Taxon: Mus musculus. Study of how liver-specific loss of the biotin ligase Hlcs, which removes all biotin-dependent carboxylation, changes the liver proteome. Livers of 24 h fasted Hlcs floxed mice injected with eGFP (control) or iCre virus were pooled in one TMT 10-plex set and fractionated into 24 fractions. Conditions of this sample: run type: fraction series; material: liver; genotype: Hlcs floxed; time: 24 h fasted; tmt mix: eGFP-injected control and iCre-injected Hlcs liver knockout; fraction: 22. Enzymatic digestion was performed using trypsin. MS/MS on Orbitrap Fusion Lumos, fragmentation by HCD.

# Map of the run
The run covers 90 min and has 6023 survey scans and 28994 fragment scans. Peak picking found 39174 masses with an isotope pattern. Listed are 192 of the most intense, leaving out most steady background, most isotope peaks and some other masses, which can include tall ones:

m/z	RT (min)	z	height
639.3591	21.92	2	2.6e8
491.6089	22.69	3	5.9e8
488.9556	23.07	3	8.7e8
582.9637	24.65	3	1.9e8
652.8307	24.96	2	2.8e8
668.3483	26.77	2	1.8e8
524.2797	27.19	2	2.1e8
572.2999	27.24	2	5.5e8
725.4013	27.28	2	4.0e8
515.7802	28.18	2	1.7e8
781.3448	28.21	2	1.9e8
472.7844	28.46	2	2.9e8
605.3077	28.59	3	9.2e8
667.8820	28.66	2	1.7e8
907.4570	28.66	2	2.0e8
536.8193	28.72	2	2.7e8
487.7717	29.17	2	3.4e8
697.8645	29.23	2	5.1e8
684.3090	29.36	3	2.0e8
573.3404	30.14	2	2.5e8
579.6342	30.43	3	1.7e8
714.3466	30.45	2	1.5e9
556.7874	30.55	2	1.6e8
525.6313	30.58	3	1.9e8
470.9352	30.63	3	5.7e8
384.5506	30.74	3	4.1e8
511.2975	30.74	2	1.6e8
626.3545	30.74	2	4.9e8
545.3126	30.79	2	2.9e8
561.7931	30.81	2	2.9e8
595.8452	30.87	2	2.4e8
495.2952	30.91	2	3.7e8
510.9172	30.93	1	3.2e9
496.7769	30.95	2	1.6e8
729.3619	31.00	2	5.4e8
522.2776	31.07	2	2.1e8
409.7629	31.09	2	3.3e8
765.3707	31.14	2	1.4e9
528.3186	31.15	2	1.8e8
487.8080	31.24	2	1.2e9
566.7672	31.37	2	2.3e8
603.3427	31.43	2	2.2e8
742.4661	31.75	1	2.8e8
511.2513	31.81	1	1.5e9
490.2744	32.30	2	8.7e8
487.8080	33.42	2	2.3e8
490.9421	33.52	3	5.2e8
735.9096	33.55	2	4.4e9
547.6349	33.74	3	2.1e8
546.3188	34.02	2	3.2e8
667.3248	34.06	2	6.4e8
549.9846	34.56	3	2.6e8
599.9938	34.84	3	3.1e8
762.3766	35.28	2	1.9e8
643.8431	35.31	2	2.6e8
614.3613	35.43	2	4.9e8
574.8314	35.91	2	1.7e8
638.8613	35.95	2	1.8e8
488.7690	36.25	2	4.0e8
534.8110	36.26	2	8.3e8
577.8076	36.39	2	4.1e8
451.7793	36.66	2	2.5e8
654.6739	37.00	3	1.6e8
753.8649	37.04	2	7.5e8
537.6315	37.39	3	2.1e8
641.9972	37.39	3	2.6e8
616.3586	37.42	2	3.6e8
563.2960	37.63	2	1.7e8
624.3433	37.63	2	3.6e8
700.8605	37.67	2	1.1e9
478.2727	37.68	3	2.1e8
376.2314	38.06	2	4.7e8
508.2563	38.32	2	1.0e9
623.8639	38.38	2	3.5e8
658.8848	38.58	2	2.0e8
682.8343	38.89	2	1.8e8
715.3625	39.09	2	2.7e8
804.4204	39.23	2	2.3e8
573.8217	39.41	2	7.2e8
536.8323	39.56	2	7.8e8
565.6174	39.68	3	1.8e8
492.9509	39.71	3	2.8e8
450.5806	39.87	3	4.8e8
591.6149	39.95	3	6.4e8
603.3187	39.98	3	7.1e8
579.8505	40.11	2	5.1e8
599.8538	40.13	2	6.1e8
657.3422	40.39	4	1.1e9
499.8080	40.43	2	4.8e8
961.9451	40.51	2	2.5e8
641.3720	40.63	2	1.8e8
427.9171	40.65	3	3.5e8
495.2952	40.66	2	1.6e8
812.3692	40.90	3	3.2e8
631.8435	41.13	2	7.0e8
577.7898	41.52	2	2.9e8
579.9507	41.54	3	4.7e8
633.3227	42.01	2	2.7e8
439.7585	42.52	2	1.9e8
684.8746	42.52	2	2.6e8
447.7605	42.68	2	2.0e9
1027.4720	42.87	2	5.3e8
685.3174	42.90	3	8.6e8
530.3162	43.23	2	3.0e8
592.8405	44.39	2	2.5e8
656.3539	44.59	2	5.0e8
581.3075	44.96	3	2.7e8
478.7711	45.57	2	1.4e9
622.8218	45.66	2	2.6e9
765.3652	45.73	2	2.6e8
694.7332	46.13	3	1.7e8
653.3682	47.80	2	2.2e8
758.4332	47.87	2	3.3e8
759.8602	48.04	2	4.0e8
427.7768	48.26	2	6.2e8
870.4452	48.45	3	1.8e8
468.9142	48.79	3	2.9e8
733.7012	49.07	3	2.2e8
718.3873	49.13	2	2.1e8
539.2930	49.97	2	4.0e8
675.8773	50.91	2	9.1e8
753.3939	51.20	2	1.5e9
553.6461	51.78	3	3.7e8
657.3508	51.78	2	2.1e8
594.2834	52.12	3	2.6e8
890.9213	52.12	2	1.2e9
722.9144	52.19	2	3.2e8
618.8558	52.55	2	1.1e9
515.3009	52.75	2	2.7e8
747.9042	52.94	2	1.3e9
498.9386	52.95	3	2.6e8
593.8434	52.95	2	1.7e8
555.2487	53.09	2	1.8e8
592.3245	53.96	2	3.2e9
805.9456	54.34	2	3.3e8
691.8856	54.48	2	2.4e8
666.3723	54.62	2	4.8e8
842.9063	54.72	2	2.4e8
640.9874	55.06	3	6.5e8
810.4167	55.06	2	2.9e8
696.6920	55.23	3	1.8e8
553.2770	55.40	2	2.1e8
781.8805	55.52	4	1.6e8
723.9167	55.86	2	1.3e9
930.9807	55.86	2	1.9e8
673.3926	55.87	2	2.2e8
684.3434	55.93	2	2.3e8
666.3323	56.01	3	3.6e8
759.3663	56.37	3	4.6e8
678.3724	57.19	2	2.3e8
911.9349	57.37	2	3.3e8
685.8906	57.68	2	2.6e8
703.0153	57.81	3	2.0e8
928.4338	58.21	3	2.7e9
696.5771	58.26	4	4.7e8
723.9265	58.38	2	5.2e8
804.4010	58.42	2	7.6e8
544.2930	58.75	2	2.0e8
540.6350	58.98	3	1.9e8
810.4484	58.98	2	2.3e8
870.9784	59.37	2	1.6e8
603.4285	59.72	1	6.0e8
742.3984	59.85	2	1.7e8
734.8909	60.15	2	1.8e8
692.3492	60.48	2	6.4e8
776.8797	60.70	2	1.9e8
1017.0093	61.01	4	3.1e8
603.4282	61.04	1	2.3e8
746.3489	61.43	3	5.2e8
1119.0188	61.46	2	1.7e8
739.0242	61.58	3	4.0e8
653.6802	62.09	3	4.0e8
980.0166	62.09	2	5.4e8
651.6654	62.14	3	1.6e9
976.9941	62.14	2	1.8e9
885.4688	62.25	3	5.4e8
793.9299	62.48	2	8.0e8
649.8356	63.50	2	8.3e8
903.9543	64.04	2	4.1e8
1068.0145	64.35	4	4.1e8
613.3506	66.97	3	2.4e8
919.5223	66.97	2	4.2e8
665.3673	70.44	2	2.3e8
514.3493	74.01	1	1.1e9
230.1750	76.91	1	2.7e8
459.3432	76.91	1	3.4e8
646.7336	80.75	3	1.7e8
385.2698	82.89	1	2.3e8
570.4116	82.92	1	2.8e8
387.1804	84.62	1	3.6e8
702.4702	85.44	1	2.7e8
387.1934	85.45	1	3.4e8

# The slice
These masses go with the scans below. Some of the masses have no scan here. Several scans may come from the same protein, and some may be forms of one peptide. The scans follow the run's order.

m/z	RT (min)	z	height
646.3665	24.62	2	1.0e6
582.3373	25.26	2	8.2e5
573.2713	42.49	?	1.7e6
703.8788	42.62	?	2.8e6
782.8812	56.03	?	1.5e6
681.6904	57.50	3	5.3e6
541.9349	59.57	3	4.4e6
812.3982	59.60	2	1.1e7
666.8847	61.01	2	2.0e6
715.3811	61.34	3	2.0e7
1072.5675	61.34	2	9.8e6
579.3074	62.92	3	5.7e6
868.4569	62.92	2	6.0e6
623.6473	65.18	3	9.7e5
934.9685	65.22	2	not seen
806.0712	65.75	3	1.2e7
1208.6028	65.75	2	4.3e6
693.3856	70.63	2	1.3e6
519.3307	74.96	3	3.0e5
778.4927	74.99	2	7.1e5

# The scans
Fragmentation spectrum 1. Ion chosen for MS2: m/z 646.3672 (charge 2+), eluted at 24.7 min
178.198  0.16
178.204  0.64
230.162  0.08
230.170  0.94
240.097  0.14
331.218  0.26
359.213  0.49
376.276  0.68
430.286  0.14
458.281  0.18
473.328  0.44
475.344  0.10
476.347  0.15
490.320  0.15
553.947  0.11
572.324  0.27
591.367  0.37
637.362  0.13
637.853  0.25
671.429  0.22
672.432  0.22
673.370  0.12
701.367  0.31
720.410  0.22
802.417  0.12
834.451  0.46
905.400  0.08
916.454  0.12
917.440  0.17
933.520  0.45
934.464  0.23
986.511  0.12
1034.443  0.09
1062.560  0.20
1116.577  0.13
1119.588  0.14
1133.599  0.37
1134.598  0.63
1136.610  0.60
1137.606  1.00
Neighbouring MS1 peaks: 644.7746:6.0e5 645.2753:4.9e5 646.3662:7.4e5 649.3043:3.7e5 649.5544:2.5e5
Peaks accounted for: y1 +K(+229.16) (376.28); y2 +N (490.32); y3 +T (591.37); y4 +E (720.41); y5 +N (834.45); y6 +V (933.52); b1 +(+229.16)-E (359.21); b2 +V (458.28); b3 +N (572.32); b4 +E (701.37); b5 +T (802.42); b6 +N (916.45); a1 (331.22); a2 (430.29); a4 (673.37); prec-H2O++ (637.36); prec-NH3++ (637.85); tag ion (230.17)
Leading candidate: (+229.16)-EVNETNK(+229.16)
Match confidence: 99%

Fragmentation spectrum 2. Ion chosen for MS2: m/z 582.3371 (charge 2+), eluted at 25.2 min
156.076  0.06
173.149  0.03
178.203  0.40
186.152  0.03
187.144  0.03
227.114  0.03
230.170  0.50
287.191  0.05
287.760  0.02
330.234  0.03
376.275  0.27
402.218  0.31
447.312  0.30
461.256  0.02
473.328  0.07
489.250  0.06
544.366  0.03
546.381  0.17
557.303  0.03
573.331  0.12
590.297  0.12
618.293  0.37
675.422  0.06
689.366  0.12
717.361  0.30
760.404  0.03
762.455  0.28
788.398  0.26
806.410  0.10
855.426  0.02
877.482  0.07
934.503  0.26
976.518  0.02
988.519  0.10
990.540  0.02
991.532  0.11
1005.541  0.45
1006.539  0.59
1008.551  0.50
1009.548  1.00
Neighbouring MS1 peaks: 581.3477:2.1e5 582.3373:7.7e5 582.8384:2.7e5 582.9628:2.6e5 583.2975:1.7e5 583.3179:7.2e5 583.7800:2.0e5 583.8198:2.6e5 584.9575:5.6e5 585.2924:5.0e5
Peaks accounted for: y1 +K(+229.16) (376.28); y2 +A (447.31); y3 +V (546.38); y4 +E (675.42); y5 +S (762.46); y6 +D (877.48); b1 +(+229.16)-G (287.19); b2 +D (402.22); b3 +S (489.25); b4 +E (618.29); b5 +V (717.36); b6 +A (788.40); a3 (461.26); a4 (590.30); a5 (689.37); a6 (760.40); prec-H2O++ (573.33); tag ion (230.17)
Leading candidate: (+229.16)-GDSEVAK(+229.16)
Match confidence: 99%

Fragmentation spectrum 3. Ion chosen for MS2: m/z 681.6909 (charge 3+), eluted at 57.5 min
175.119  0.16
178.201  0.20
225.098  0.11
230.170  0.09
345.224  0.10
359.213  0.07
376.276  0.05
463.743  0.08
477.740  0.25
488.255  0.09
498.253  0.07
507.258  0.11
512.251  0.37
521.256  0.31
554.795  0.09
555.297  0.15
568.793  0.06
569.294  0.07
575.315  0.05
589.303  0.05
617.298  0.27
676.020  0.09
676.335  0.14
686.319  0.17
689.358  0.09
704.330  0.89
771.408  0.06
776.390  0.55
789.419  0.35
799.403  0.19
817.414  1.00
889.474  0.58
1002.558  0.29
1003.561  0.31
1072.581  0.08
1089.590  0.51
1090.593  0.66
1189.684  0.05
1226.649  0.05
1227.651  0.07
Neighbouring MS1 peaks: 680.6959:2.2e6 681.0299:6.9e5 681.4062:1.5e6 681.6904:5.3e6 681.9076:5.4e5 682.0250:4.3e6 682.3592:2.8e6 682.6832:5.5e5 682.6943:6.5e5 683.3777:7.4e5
Peaks accounted for: y1 +R (175.12); y3 +AV (345.22); y5 +TE (575.32); y6 +N (689.36); y7 +S (776.39); y8 +I (889.47); y9 +I (1002.56); y10 +S (1089.59); y11 +H (1226.65); b1 +(+229.16)-E (359.21); b2 +E (488.26); b3 +E (617.30); b4 +S (704.33); b5 +L (817.41); b6++ +H (477.74); b7++ +S (521.26); b4-H2O (686.32); b5-H2O (799.40); b7-H2O++ (512.25); b8-H2O++ (568.79); a3 (589.30); a4 (676.34); a5 (789.42); prec-NH3+++ (676.02); int(HS) (225.10); tag ion (230.17); b8-H2O++ M+1 (569.29); y9 M+1 (1003.56); y10 M+1 (1090.59); y11 M+1 (1227.65)
Leading candidate: (+229.16)-EEESLHSIISNTEAVR
Match confidence: 99%

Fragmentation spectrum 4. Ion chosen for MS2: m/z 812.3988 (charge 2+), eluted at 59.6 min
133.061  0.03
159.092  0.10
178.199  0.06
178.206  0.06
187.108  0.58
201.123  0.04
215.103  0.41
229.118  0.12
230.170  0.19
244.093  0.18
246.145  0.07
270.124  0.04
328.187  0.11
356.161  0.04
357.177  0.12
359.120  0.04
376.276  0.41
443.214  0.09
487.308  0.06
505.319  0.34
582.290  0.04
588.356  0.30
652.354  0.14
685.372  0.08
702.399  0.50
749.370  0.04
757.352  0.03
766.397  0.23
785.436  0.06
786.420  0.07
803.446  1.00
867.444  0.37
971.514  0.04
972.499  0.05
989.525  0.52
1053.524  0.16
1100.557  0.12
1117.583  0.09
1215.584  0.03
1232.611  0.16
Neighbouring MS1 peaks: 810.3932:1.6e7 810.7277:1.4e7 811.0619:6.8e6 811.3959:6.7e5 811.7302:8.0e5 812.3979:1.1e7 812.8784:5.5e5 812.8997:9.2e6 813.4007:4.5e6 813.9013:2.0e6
Peaks accounted for: y1 +K(+229.16) (376.28); y2 +E (505.32); y3 +M(+15.99) (652.35); y4 +N (766.40); y5 +T (867.44); y6 +W (1053.52); b2 +DV (215.10); b3 +L (328.19); b4 +D (443.21); b6 +QW (757.35); y2-H2O (487.31); y3-CH4SO (588.36); y4-CH4SO (702.40); y4-NH3 (749.37); y5-CH4SO (803.45); y6-CH4SO (989.53); y7-CH4SO (1117.58); y7-H2O++ (582.29); y8-CH4SO (1232.61); a2 (187.11); int(LD-CO) (201.12); int(LD) (229.12); int(DQ) (244.09); int(LDQ) (357.18); immonium W (159.09); tag ion (230.17)
Leading candidate: DVLDQWTNM(+15.99)EK(+229.16)
Match confidence: 99%

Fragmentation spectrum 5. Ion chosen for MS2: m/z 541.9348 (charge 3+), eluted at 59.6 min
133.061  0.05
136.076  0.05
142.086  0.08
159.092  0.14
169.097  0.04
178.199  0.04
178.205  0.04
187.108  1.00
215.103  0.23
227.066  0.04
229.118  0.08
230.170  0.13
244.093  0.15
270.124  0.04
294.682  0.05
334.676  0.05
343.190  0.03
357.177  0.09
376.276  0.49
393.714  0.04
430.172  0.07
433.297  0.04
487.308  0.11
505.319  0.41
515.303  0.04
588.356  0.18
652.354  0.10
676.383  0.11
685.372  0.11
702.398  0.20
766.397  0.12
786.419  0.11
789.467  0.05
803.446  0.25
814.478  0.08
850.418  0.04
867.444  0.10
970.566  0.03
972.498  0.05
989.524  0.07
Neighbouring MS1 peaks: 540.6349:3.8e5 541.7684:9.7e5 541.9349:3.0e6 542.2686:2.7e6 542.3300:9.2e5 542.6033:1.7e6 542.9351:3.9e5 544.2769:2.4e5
The same neutral mass as scan 4, at another charge and at about the same time. Shared peaks include scan 4's b2, y1, y2, y3, y4 and y5.
Peaks accounted for: y1 +K(+229.16) (376.28); y2 +E (505.32); y3 +M(+15.99) (652.35); y4 +N (766.40); y5 +T (867.44); b2 +DV (215.10); y2-H2O (487.31); y3-CH4SO (588.36); y4-CH4SO (702.40); y5-CH4SO (803.45); y5-NH3 (850.42); y6-CH4SO (989.52); a2 (187.11); int(LD) (229.12); int(DQ) (244.09); int(LDQ) (357.18); int(DQW) (430.17); immonium W (159.09); tag ion (230.17)
Leading candidate: DVLDQWTNM(+15.99)EK(+229.16)
Match confidence: 99%

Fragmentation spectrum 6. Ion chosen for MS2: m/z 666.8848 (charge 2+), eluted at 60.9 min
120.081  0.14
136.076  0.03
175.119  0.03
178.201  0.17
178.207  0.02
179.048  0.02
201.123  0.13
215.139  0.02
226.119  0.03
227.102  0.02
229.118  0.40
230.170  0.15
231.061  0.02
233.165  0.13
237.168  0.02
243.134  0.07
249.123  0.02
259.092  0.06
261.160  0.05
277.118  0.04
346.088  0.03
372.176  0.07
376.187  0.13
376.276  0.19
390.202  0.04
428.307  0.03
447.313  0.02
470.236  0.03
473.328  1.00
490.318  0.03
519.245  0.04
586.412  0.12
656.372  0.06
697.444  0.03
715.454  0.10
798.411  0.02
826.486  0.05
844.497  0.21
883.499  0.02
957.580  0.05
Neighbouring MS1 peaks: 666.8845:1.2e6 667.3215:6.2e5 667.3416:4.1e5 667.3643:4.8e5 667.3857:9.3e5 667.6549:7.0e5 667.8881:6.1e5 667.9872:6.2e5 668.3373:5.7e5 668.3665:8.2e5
Peaks accounted for: y1 +K(+229.16) (376.28); y2 +P (473.33); y3 +L (586.41); y4 +E (715.45); y5 +E (844.50); y6 +I (957.58); b2 +VE (229.12); b3 +F (376.19); y4-H2O (697.44); y5-H2O (826.49); a2 (201.12); int(IE-CO) (215.14); int(FI-CO) (233.17); int(IE) (243.13); int(EF-CO) (249.12); int(EE) (259.09); int(FI) (261.16); int(EF) (277.12); int(IEE) (372.18); int(EFI) (390.20); int(EFIE) (519.25); immonium F (120.08); tag ion (230.17)
Leading candidate: VEFIEELPK(+229.16)
Match confidence: 99%

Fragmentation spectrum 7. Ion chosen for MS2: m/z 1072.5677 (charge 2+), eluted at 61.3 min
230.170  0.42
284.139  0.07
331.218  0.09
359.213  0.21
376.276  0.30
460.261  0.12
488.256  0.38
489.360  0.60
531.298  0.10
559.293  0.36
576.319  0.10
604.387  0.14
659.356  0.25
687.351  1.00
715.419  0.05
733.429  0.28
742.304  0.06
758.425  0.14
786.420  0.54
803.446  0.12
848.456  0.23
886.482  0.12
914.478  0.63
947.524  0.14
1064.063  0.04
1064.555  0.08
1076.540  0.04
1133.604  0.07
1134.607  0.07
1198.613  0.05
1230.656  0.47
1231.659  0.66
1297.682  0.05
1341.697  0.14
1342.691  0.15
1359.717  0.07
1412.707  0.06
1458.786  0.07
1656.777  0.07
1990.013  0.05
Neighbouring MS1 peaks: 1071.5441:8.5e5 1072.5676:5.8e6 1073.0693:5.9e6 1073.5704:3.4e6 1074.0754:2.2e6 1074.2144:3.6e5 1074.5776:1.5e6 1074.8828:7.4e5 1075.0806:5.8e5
Peaks accounted for: y1 +K(+229.16) (376.28); y2 +L (489.36); y3 +D (604.39); y4 +E (733.43); y5 +D (848.46); y6 +V (947.52); y7 +W (1133.60); y8 +P (1230.66); b1 +(+229.16)-E (359.21); b2 +E (488.26); b3 +A (559.29); b4 +Q (687.35); b5 +V (786.42); b6 +Q (914.48); y4-H2O (715.42); y9-NH3 (1341.70); a1 (331.22); a2 (460.26); a3 (531.30); a4 (659.36); a5 (758.43); a6 (886.48); prec-NH3++ (1064.06); int(PW) (284.14); int(PWVDED) (742.30); tag ion (230.17); y7 M+1 (1134.61); y8 M+1 (1231.66); y9-NH3 M+1 (1342.69)
Leading candidate: (+229.16)-EEAQVQPWVDEDLK(+229.16)
Match confidence: 99%

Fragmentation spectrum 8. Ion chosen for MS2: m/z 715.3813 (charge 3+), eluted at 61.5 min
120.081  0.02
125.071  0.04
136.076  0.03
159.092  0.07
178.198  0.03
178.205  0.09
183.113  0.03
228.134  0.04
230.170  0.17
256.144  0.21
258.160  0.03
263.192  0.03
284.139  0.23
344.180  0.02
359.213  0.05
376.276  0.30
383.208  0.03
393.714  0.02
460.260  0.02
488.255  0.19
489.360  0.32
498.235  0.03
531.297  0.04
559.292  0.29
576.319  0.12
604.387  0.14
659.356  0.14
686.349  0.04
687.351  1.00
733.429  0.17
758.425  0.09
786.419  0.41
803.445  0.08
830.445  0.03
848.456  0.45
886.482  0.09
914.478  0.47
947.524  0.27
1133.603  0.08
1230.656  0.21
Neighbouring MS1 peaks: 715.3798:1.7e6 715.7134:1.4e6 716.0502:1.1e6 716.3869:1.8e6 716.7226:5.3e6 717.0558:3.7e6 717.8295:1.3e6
The same neutral mass as scan 7, at another charge and at about the same time. Shared peaks include that scan's y1, y2, y3, y4, y5, y6, y7 and y8.
Peaks accounted for: y1 +K(+229.16) (376.28); y2 +L (489.36); y3 +D (604.39); y4 +E (733.43); y5 +D (848.46); y6 +V (947.52); y7 +W (1133.60); y8 +P (1230.66); b1 +(+229.16)-E (359.21); b2 +E (488.26); b3 +A (559.29); b4 +Q (687.35); b5 +V (786.42); b6 +Q (914.48); y5-H2O (830.45); a2 (460.26); a3 (531.30); a4 (659.36); a5 (758.43); a6 (886.48); int(QV) (228.13); int(PW-CO) (256.14); int(PW) (284.14); int(PWV) (383.21); int(PWVD) (498.24); immonium W (159.09); tag ion (230.17)
Leading candidate: (+229.16)-EEAQVQPWVDEDLK(+229.16)
Match confidence: 99%

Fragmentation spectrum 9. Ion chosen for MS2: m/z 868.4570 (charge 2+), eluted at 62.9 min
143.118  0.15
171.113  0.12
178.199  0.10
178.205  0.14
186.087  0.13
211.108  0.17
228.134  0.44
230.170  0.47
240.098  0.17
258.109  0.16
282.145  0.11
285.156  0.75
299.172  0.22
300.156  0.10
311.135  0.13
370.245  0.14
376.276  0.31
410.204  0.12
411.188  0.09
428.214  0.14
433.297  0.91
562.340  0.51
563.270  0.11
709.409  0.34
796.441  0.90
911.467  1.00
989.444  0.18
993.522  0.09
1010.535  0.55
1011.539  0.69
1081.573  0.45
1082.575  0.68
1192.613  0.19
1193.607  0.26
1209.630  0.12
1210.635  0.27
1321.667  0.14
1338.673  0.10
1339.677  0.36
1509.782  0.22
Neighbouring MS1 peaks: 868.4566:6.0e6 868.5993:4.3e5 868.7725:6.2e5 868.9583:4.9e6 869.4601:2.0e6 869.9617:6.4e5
Peaks accounted for: y1 +K(+229.16) (376.28); y2 +G (433.30); y3 +E (562.34); y4 +F (709.41); y5 +S (796.44); y6 +D (911.47); y7 +V (1010.54); y8 +A (1081.57); y9 +Q (1209.63); y10 +E (1338.67); b2 +VQ (228.13); b3 +G (285.16); y9-NH3 (1192.61); b2-NH3 (211.11); int(GL-CO) (143.12); int(GL) (171.11); int(QG) (186.09); int(EQ-H2O) (240.10); int(EQ) (258.11); int(GLE-H2O) (282.15); int(QGL) (299.17); int(GLE) (300.16); int(QGLE) (428.21); tag ion (230.17); y7 M+1 (1011.54); y9-NH3 M+1 (1193.61)
Leading candidate: VQGLEQAVDSFEGK(+229.16)
Match confidence: 99%

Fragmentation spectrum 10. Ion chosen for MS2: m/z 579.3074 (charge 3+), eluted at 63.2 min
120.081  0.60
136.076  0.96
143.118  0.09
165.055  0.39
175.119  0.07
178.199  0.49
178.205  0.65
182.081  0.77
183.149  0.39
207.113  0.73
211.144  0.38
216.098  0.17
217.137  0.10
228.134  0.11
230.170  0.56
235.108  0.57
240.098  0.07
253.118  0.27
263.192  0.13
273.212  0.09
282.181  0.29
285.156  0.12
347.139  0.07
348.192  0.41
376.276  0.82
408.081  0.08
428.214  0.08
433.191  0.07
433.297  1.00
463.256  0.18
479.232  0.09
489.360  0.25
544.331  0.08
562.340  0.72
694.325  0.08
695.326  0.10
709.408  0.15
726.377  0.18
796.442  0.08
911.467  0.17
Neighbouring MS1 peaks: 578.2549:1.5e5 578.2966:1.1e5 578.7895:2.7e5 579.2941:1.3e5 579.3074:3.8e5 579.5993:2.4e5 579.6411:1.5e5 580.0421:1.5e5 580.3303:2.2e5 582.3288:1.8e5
Same neutral mass as scan 9, at another charge and at about the same time. Recurring here: scan 9's b2, b3, y1, y2, y3, y4, y5 and y6.
Peaks accounted for: y1 +K(+229.16) (376.28); y2 +G (433.30); y3 +E (562.34); y4 +F (709.41); y5 +S (796.44); y6 +D (911.47); b2 +VQ (228.13); b3 +G (285.16); b7 (726.38); y3-H2O (544.33); int(QGLE) (428.21); immonium F (120.08); tag ion (230.17)
Leading candidate: VQGLEQAVDSFEGK(+229.16)
Match confidence: 99%

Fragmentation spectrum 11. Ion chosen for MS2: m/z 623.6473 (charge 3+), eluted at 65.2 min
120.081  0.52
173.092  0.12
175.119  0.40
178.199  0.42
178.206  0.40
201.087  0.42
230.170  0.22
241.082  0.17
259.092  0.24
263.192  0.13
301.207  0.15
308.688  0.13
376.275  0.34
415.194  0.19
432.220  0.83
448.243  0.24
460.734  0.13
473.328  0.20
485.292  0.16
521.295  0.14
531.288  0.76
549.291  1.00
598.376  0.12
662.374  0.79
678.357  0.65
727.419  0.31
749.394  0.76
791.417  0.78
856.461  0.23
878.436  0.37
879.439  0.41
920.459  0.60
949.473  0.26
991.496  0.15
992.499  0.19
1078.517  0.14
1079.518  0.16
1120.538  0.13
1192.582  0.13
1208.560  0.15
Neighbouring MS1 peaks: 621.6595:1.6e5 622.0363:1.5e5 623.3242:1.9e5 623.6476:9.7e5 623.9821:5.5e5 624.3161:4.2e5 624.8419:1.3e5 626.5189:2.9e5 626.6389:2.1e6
Peaks accounted for: y1 +R (175.12); y4 +GAE (432.22); y5 +V (531.29); y6 +F (678.36); y7 +A (749.39); y8 +E (878.44); y9 +A (949.47); y10 +E (1078.52); b1 +(+229.16)-A (301.21); b2 +M(+15.99) (448.24); b3 +T (549.29); b4 +L (662.37); b5 +E (791.42); b6 +E (920.46); b7 +A (991.50); b8 +E (1120.54); y4-NH3 (415.19); b3-CH4SO (485.29); b4-CH4SO (598.38); b5-CH4SO (727.42); b6-CH4SO (856.46); a3 (521.30); int(EA-CO) (173.09); int(EA) (201.09); int(EE-H2O) (241.08); int(EE) (259.09); immonium F (120.08); tag ion (230.17); y8 M+1 (879.44); y10 M+1 (1079.52)
Leading candidate: (+229.16)-AM(+15.99)TLEEAEAFVGAER
Match confidence: 99%

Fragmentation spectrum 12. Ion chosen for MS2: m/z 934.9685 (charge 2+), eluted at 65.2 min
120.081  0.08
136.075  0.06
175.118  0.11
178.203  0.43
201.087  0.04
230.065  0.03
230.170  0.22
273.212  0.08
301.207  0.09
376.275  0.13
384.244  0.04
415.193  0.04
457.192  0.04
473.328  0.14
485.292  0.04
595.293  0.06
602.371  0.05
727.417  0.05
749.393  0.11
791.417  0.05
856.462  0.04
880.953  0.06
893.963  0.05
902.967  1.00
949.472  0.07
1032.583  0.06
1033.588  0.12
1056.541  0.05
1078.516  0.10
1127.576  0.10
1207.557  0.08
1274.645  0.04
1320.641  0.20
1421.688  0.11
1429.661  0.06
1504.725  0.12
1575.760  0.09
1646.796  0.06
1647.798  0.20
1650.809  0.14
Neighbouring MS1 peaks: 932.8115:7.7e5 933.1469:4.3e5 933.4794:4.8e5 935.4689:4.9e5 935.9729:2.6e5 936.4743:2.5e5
Same neutral mass as scan 11, in a different charge state and at about the same time. Shared peaks include scan 11's b1, b5, y1, y7, y9 and y10.
Peaks accounted for: y1 +R (175.12); y7 (749.39); y9 +AE (949.47); y10 +E (1078.52); y11 +E (1207.56); y12 +L (1320.64); y13 +T (1421.69); b1 +(+229.16)-A (301.21); b5 (791.42); y4-NH3 (415.19); y14-CH4SO (1504.73); b2-CH4SO (384.24); b3-CH4SO (485.29); b5-CH4SO (727.42); b6-CH4SO (856.46); b8-CH4SO (1056.54); b9-CH4SO (1127.58); b10-CH4SO (1274.65); a1 (273.21); prec-CH4SO++ (902.97); immonium F (120.08); tag ion (230.17)
Leading candidate: (+229.16)-AM(+15.99)TLEEAEAFVGAER
Match confidence: 99%

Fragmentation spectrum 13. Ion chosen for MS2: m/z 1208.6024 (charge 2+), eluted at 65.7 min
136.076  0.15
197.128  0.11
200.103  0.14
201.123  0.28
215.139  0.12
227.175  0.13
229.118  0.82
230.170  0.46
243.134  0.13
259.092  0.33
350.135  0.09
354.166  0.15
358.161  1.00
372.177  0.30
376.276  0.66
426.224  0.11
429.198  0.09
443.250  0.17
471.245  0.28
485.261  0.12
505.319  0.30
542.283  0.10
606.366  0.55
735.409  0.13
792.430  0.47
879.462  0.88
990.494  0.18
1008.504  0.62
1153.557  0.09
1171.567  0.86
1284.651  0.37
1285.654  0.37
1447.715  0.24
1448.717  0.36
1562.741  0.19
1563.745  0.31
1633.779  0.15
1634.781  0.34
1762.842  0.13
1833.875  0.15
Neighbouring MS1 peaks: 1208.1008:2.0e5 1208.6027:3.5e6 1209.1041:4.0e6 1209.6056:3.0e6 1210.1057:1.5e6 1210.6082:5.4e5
Peaks accounted for: y1 +K(+229.16) (376.28); y2 +E (505.32); y3 +T (606.37); y4 +E (735.41); y5 +G (792.43); y6 +S (879.46); y7 +E (1008.50); y8 +Y (1171.57); y9 +L (1284.65); y10 +Y (1447.72); y11 +D (1562.74); y12 +A (1633.78); b2 +VE (229.12); b3 +E (358.16); b4 +I (471.25); y7-H2O (990.49); y8-H2O (1153.56); a2 (201.12); a4 (443.25); int(AQ) (200.10); int(EI-CO) (215.14); int(IL) (227.18); int(EI) (243.13); int(EE) (259.09); int(ADY) (350.14); int(EEI-H2O) (354.17); int(EEI) (372.18); int(EEIL) (485.26); immonium Y (136.08); tag ion (230.17); y9 M+1 (1285.65); y10 M+1 (1448.72); y11 M+1 (1563.75)
Leading candidate: VEEILAQADYLYESGETEK(+229.16)
Match confidence: 99%

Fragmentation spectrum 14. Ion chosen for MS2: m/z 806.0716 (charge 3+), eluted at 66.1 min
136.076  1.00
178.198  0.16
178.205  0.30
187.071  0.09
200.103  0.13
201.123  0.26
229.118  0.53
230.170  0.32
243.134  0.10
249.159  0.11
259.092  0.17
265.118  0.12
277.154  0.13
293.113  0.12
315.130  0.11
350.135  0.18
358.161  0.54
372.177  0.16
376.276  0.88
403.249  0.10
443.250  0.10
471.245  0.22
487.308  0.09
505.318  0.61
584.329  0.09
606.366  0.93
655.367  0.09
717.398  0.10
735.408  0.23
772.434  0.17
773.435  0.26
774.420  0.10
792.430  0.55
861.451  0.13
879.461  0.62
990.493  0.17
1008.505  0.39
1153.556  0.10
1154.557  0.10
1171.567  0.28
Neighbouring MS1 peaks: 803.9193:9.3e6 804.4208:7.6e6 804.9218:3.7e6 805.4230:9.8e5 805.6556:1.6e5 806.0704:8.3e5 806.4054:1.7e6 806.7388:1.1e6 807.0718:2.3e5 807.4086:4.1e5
The same neutral mass as scan 13, in a different charge state and at about the same time. Recurring here: scan 13's y1, y2, y3, y4, y5, y6, y7 and y8.
Peaks accounted for: y1 +K(+229.16) (376.28); y2 +E (505.32); y3 +T (606.37); y4 +E (735.41); y5 +G (792.43); y6 +S (879.46); y7 +E (1008.51); y8 +Y (1171.57); b2 +VE (229.12); b3 +E (358.16); b4 +I (471.25); b5 +L (584.33); b6 +A (655.37); y2-H2O (487.31); y4-H2O (717.40); y5-H2O (774.42); y6-H2O (861.45); y7-H2O (990.49); y8-H2O (1153.56); a2 (201.12); a4 (443.25); int(AD) (187.07); int(AQ) (200.10); int(EI) (243.13); int(YL-CO) (249.16); int(EE) (259.09); int(YE-CO) (265.12); int(YL) (277.15); int(YE) (293.11); int(QAD) (315.13); int(ADY) (350.14); int(EEI) (372.18); immonium Y (136.08); tag ion (230.17); y8-H2O M+1 (1154.56)
Leading candidate: VEEILAQADYLYESGETEK(+229.16)
Match confidence: 99%

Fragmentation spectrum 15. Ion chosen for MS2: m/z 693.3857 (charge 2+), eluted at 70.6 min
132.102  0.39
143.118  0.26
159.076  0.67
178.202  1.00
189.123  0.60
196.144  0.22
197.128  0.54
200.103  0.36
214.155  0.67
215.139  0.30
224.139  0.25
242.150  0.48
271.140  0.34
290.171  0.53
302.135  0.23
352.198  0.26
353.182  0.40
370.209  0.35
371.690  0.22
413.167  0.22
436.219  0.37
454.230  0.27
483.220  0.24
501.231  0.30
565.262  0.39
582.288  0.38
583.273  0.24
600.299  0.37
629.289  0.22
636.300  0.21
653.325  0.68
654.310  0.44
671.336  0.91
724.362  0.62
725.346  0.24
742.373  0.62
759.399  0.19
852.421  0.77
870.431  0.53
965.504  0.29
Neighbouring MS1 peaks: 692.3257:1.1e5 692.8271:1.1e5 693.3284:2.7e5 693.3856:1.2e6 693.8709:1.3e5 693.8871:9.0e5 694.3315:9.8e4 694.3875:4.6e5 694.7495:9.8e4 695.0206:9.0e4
Peaks accounted for: y1 +L (132.10); y2 +G (189.12); y3 +T (290.17); b2 +QI (242.15); b3 +Q (370.21); b5 +TE (600.30); b6 +A (671.34); b7 +A (742.37); b8 +Q (870.43); b2-H2O (224.14); b3-H2O (352.20); b3-NH3 (353.18); b4-NH3 (454.23); b5-H2O (582.29); b5-NH3 (583.27); b6-H2O (653.33); b6-NH3 (654.31); b7-H2O (724.36); b7-NH3 (725.35); b8-H2O (852.42); b9-H2O (965.50); a2 (214.16); int(TG) (159.08); int(LT-H2O) (197.13); int(AQ) (200.10); int(LT) (215.14); int(AAQ) (271.14); int(TEA) (302.14)
Leading candidate: QIQTEAAQLLTGL
Match confidence: 99%

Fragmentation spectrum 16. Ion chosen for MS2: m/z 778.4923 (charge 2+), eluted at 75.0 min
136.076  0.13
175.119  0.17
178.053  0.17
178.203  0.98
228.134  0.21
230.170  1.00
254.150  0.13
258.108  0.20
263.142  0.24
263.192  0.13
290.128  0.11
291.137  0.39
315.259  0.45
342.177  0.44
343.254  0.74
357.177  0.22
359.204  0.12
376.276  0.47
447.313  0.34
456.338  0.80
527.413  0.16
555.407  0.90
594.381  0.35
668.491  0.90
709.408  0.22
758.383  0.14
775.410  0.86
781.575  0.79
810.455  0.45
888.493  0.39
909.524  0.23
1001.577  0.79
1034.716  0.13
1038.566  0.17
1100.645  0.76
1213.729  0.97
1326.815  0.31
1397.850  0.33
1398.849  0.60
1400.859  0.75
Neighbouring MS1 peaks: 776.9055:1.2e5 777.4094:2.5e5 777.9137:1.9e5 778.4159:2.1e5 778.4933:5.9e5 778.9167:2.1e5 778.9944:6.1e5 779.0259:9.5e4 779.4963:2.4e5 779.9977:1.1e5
Peaks accounted for: y1 +R (175.12); y3 +PS (359.20); y7 (775.41); y8 +L (888.49); y9 +L (1001.58); y10 +V (1100.65); y11 +L (1213.73); b1 +(+229.16)-L (343.25); b2 +L (456.34); b3 +V (555.41); b4 +L (668.49); b5 +L (781.58); b8 +PVG (1034.72); y3-NH3 (342.18); y7-NH3 (758.38); a1 (315.26); a3 (527.41); int(PVG) (254.15); immonium Y (136.08); tag ion (230.17)
Leading candidate: (+229.16)-LLVLLPVGYPSR
Match confidence: 99%

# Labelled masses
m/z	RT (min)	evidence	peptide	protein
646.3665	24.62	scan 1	(+229.16)-EVNETNK(+229.16)	Trim33
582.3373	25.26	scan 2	(+229.16)-GDSEVAK(+229.16)	Trim33
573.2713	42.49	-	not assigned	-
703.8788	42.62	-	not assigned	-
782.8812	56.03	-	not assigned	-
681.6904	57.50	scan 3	(+229.16)-EEESLHSIISNTEAVR	Trap1
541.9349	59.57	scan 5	DVLDQWTNM(+15.99)EK(+229.16)	Acsm3
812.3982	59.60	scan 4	DVLDQWTNM(+15.99)EK(+229.16)	Acsm3
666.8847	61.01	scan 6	VEFIEELPK(+229.16)	Acsm3
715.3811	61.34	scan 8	(+229.16)-EEAQVQPWVDEDLK(+229.16)	Iyd
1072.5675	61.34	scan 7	(+229.16)-EEAQVQPWVDEDLK(+229.16)	Iyd
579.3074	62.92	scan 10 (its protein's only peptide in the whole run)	VQGLEQAVDSFEGK(+229.16)	Bag3 (rests on one peptide)
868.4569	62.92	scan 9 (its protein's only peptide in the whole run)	VQGLEQAVDSFEGK(+229.16)	Bag3 (rests on one peptide)
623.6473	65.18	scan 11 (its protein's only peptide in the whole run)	(+229.16)-AM(+15.99)TLEEAEAFVGAER	Plxnb2 (rests on one peptide)
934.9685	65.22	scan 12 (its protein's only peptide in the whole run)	(+229.16)-AM(+15.99)TLEEAEAFVGAER	Plxnb2 (rests on one peptide)
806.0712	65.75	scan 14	VEEILAQADYLYESGETEK(+229.16)	Rmdn1
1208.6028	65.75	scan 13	VEEILAQADYLYESGETEK(+229.16)	Rmdn1
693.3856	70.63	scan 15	QIQTEAAQLLTGL	Rmdn1
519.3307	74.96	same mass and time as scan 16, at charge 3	(+229.16)-LLVLLPVGYPSR	Iyd
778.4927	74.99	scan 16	(+229.16)-LLVLLPVGYPSR	Iyd

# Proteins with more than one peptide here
- Scans 1 and 2: 2 peptides of E3 ubiquitin-protein ligase TRIM33 (Trim33, Q99PP7). These scans cover residues 366-372 and 1073-1079 of its 1142 residues.
- Scans 4, 5 and 6: 2 peptides of Acyl-coenzyme A synthetase ACSM3, mitochondrial (Acsm3, Q3UNX5). These scans cover residues 57-67 and 553-561 of its 580 residues.
- Scans 7, 8 and 16: 2 peptides of Iodotyrosine deiodinase 1 (Iyd, Q9DCX8). These scans cover residues 32-45 and 255-266 of its 285 residues.
- Scans 13, 14 and 15: 2 peptides of Regulator of microtubule dynamics protein 1 (Rmdn1, Q9DCV4). These scans cover residues 78-96 and 293-305 of its 305 residues.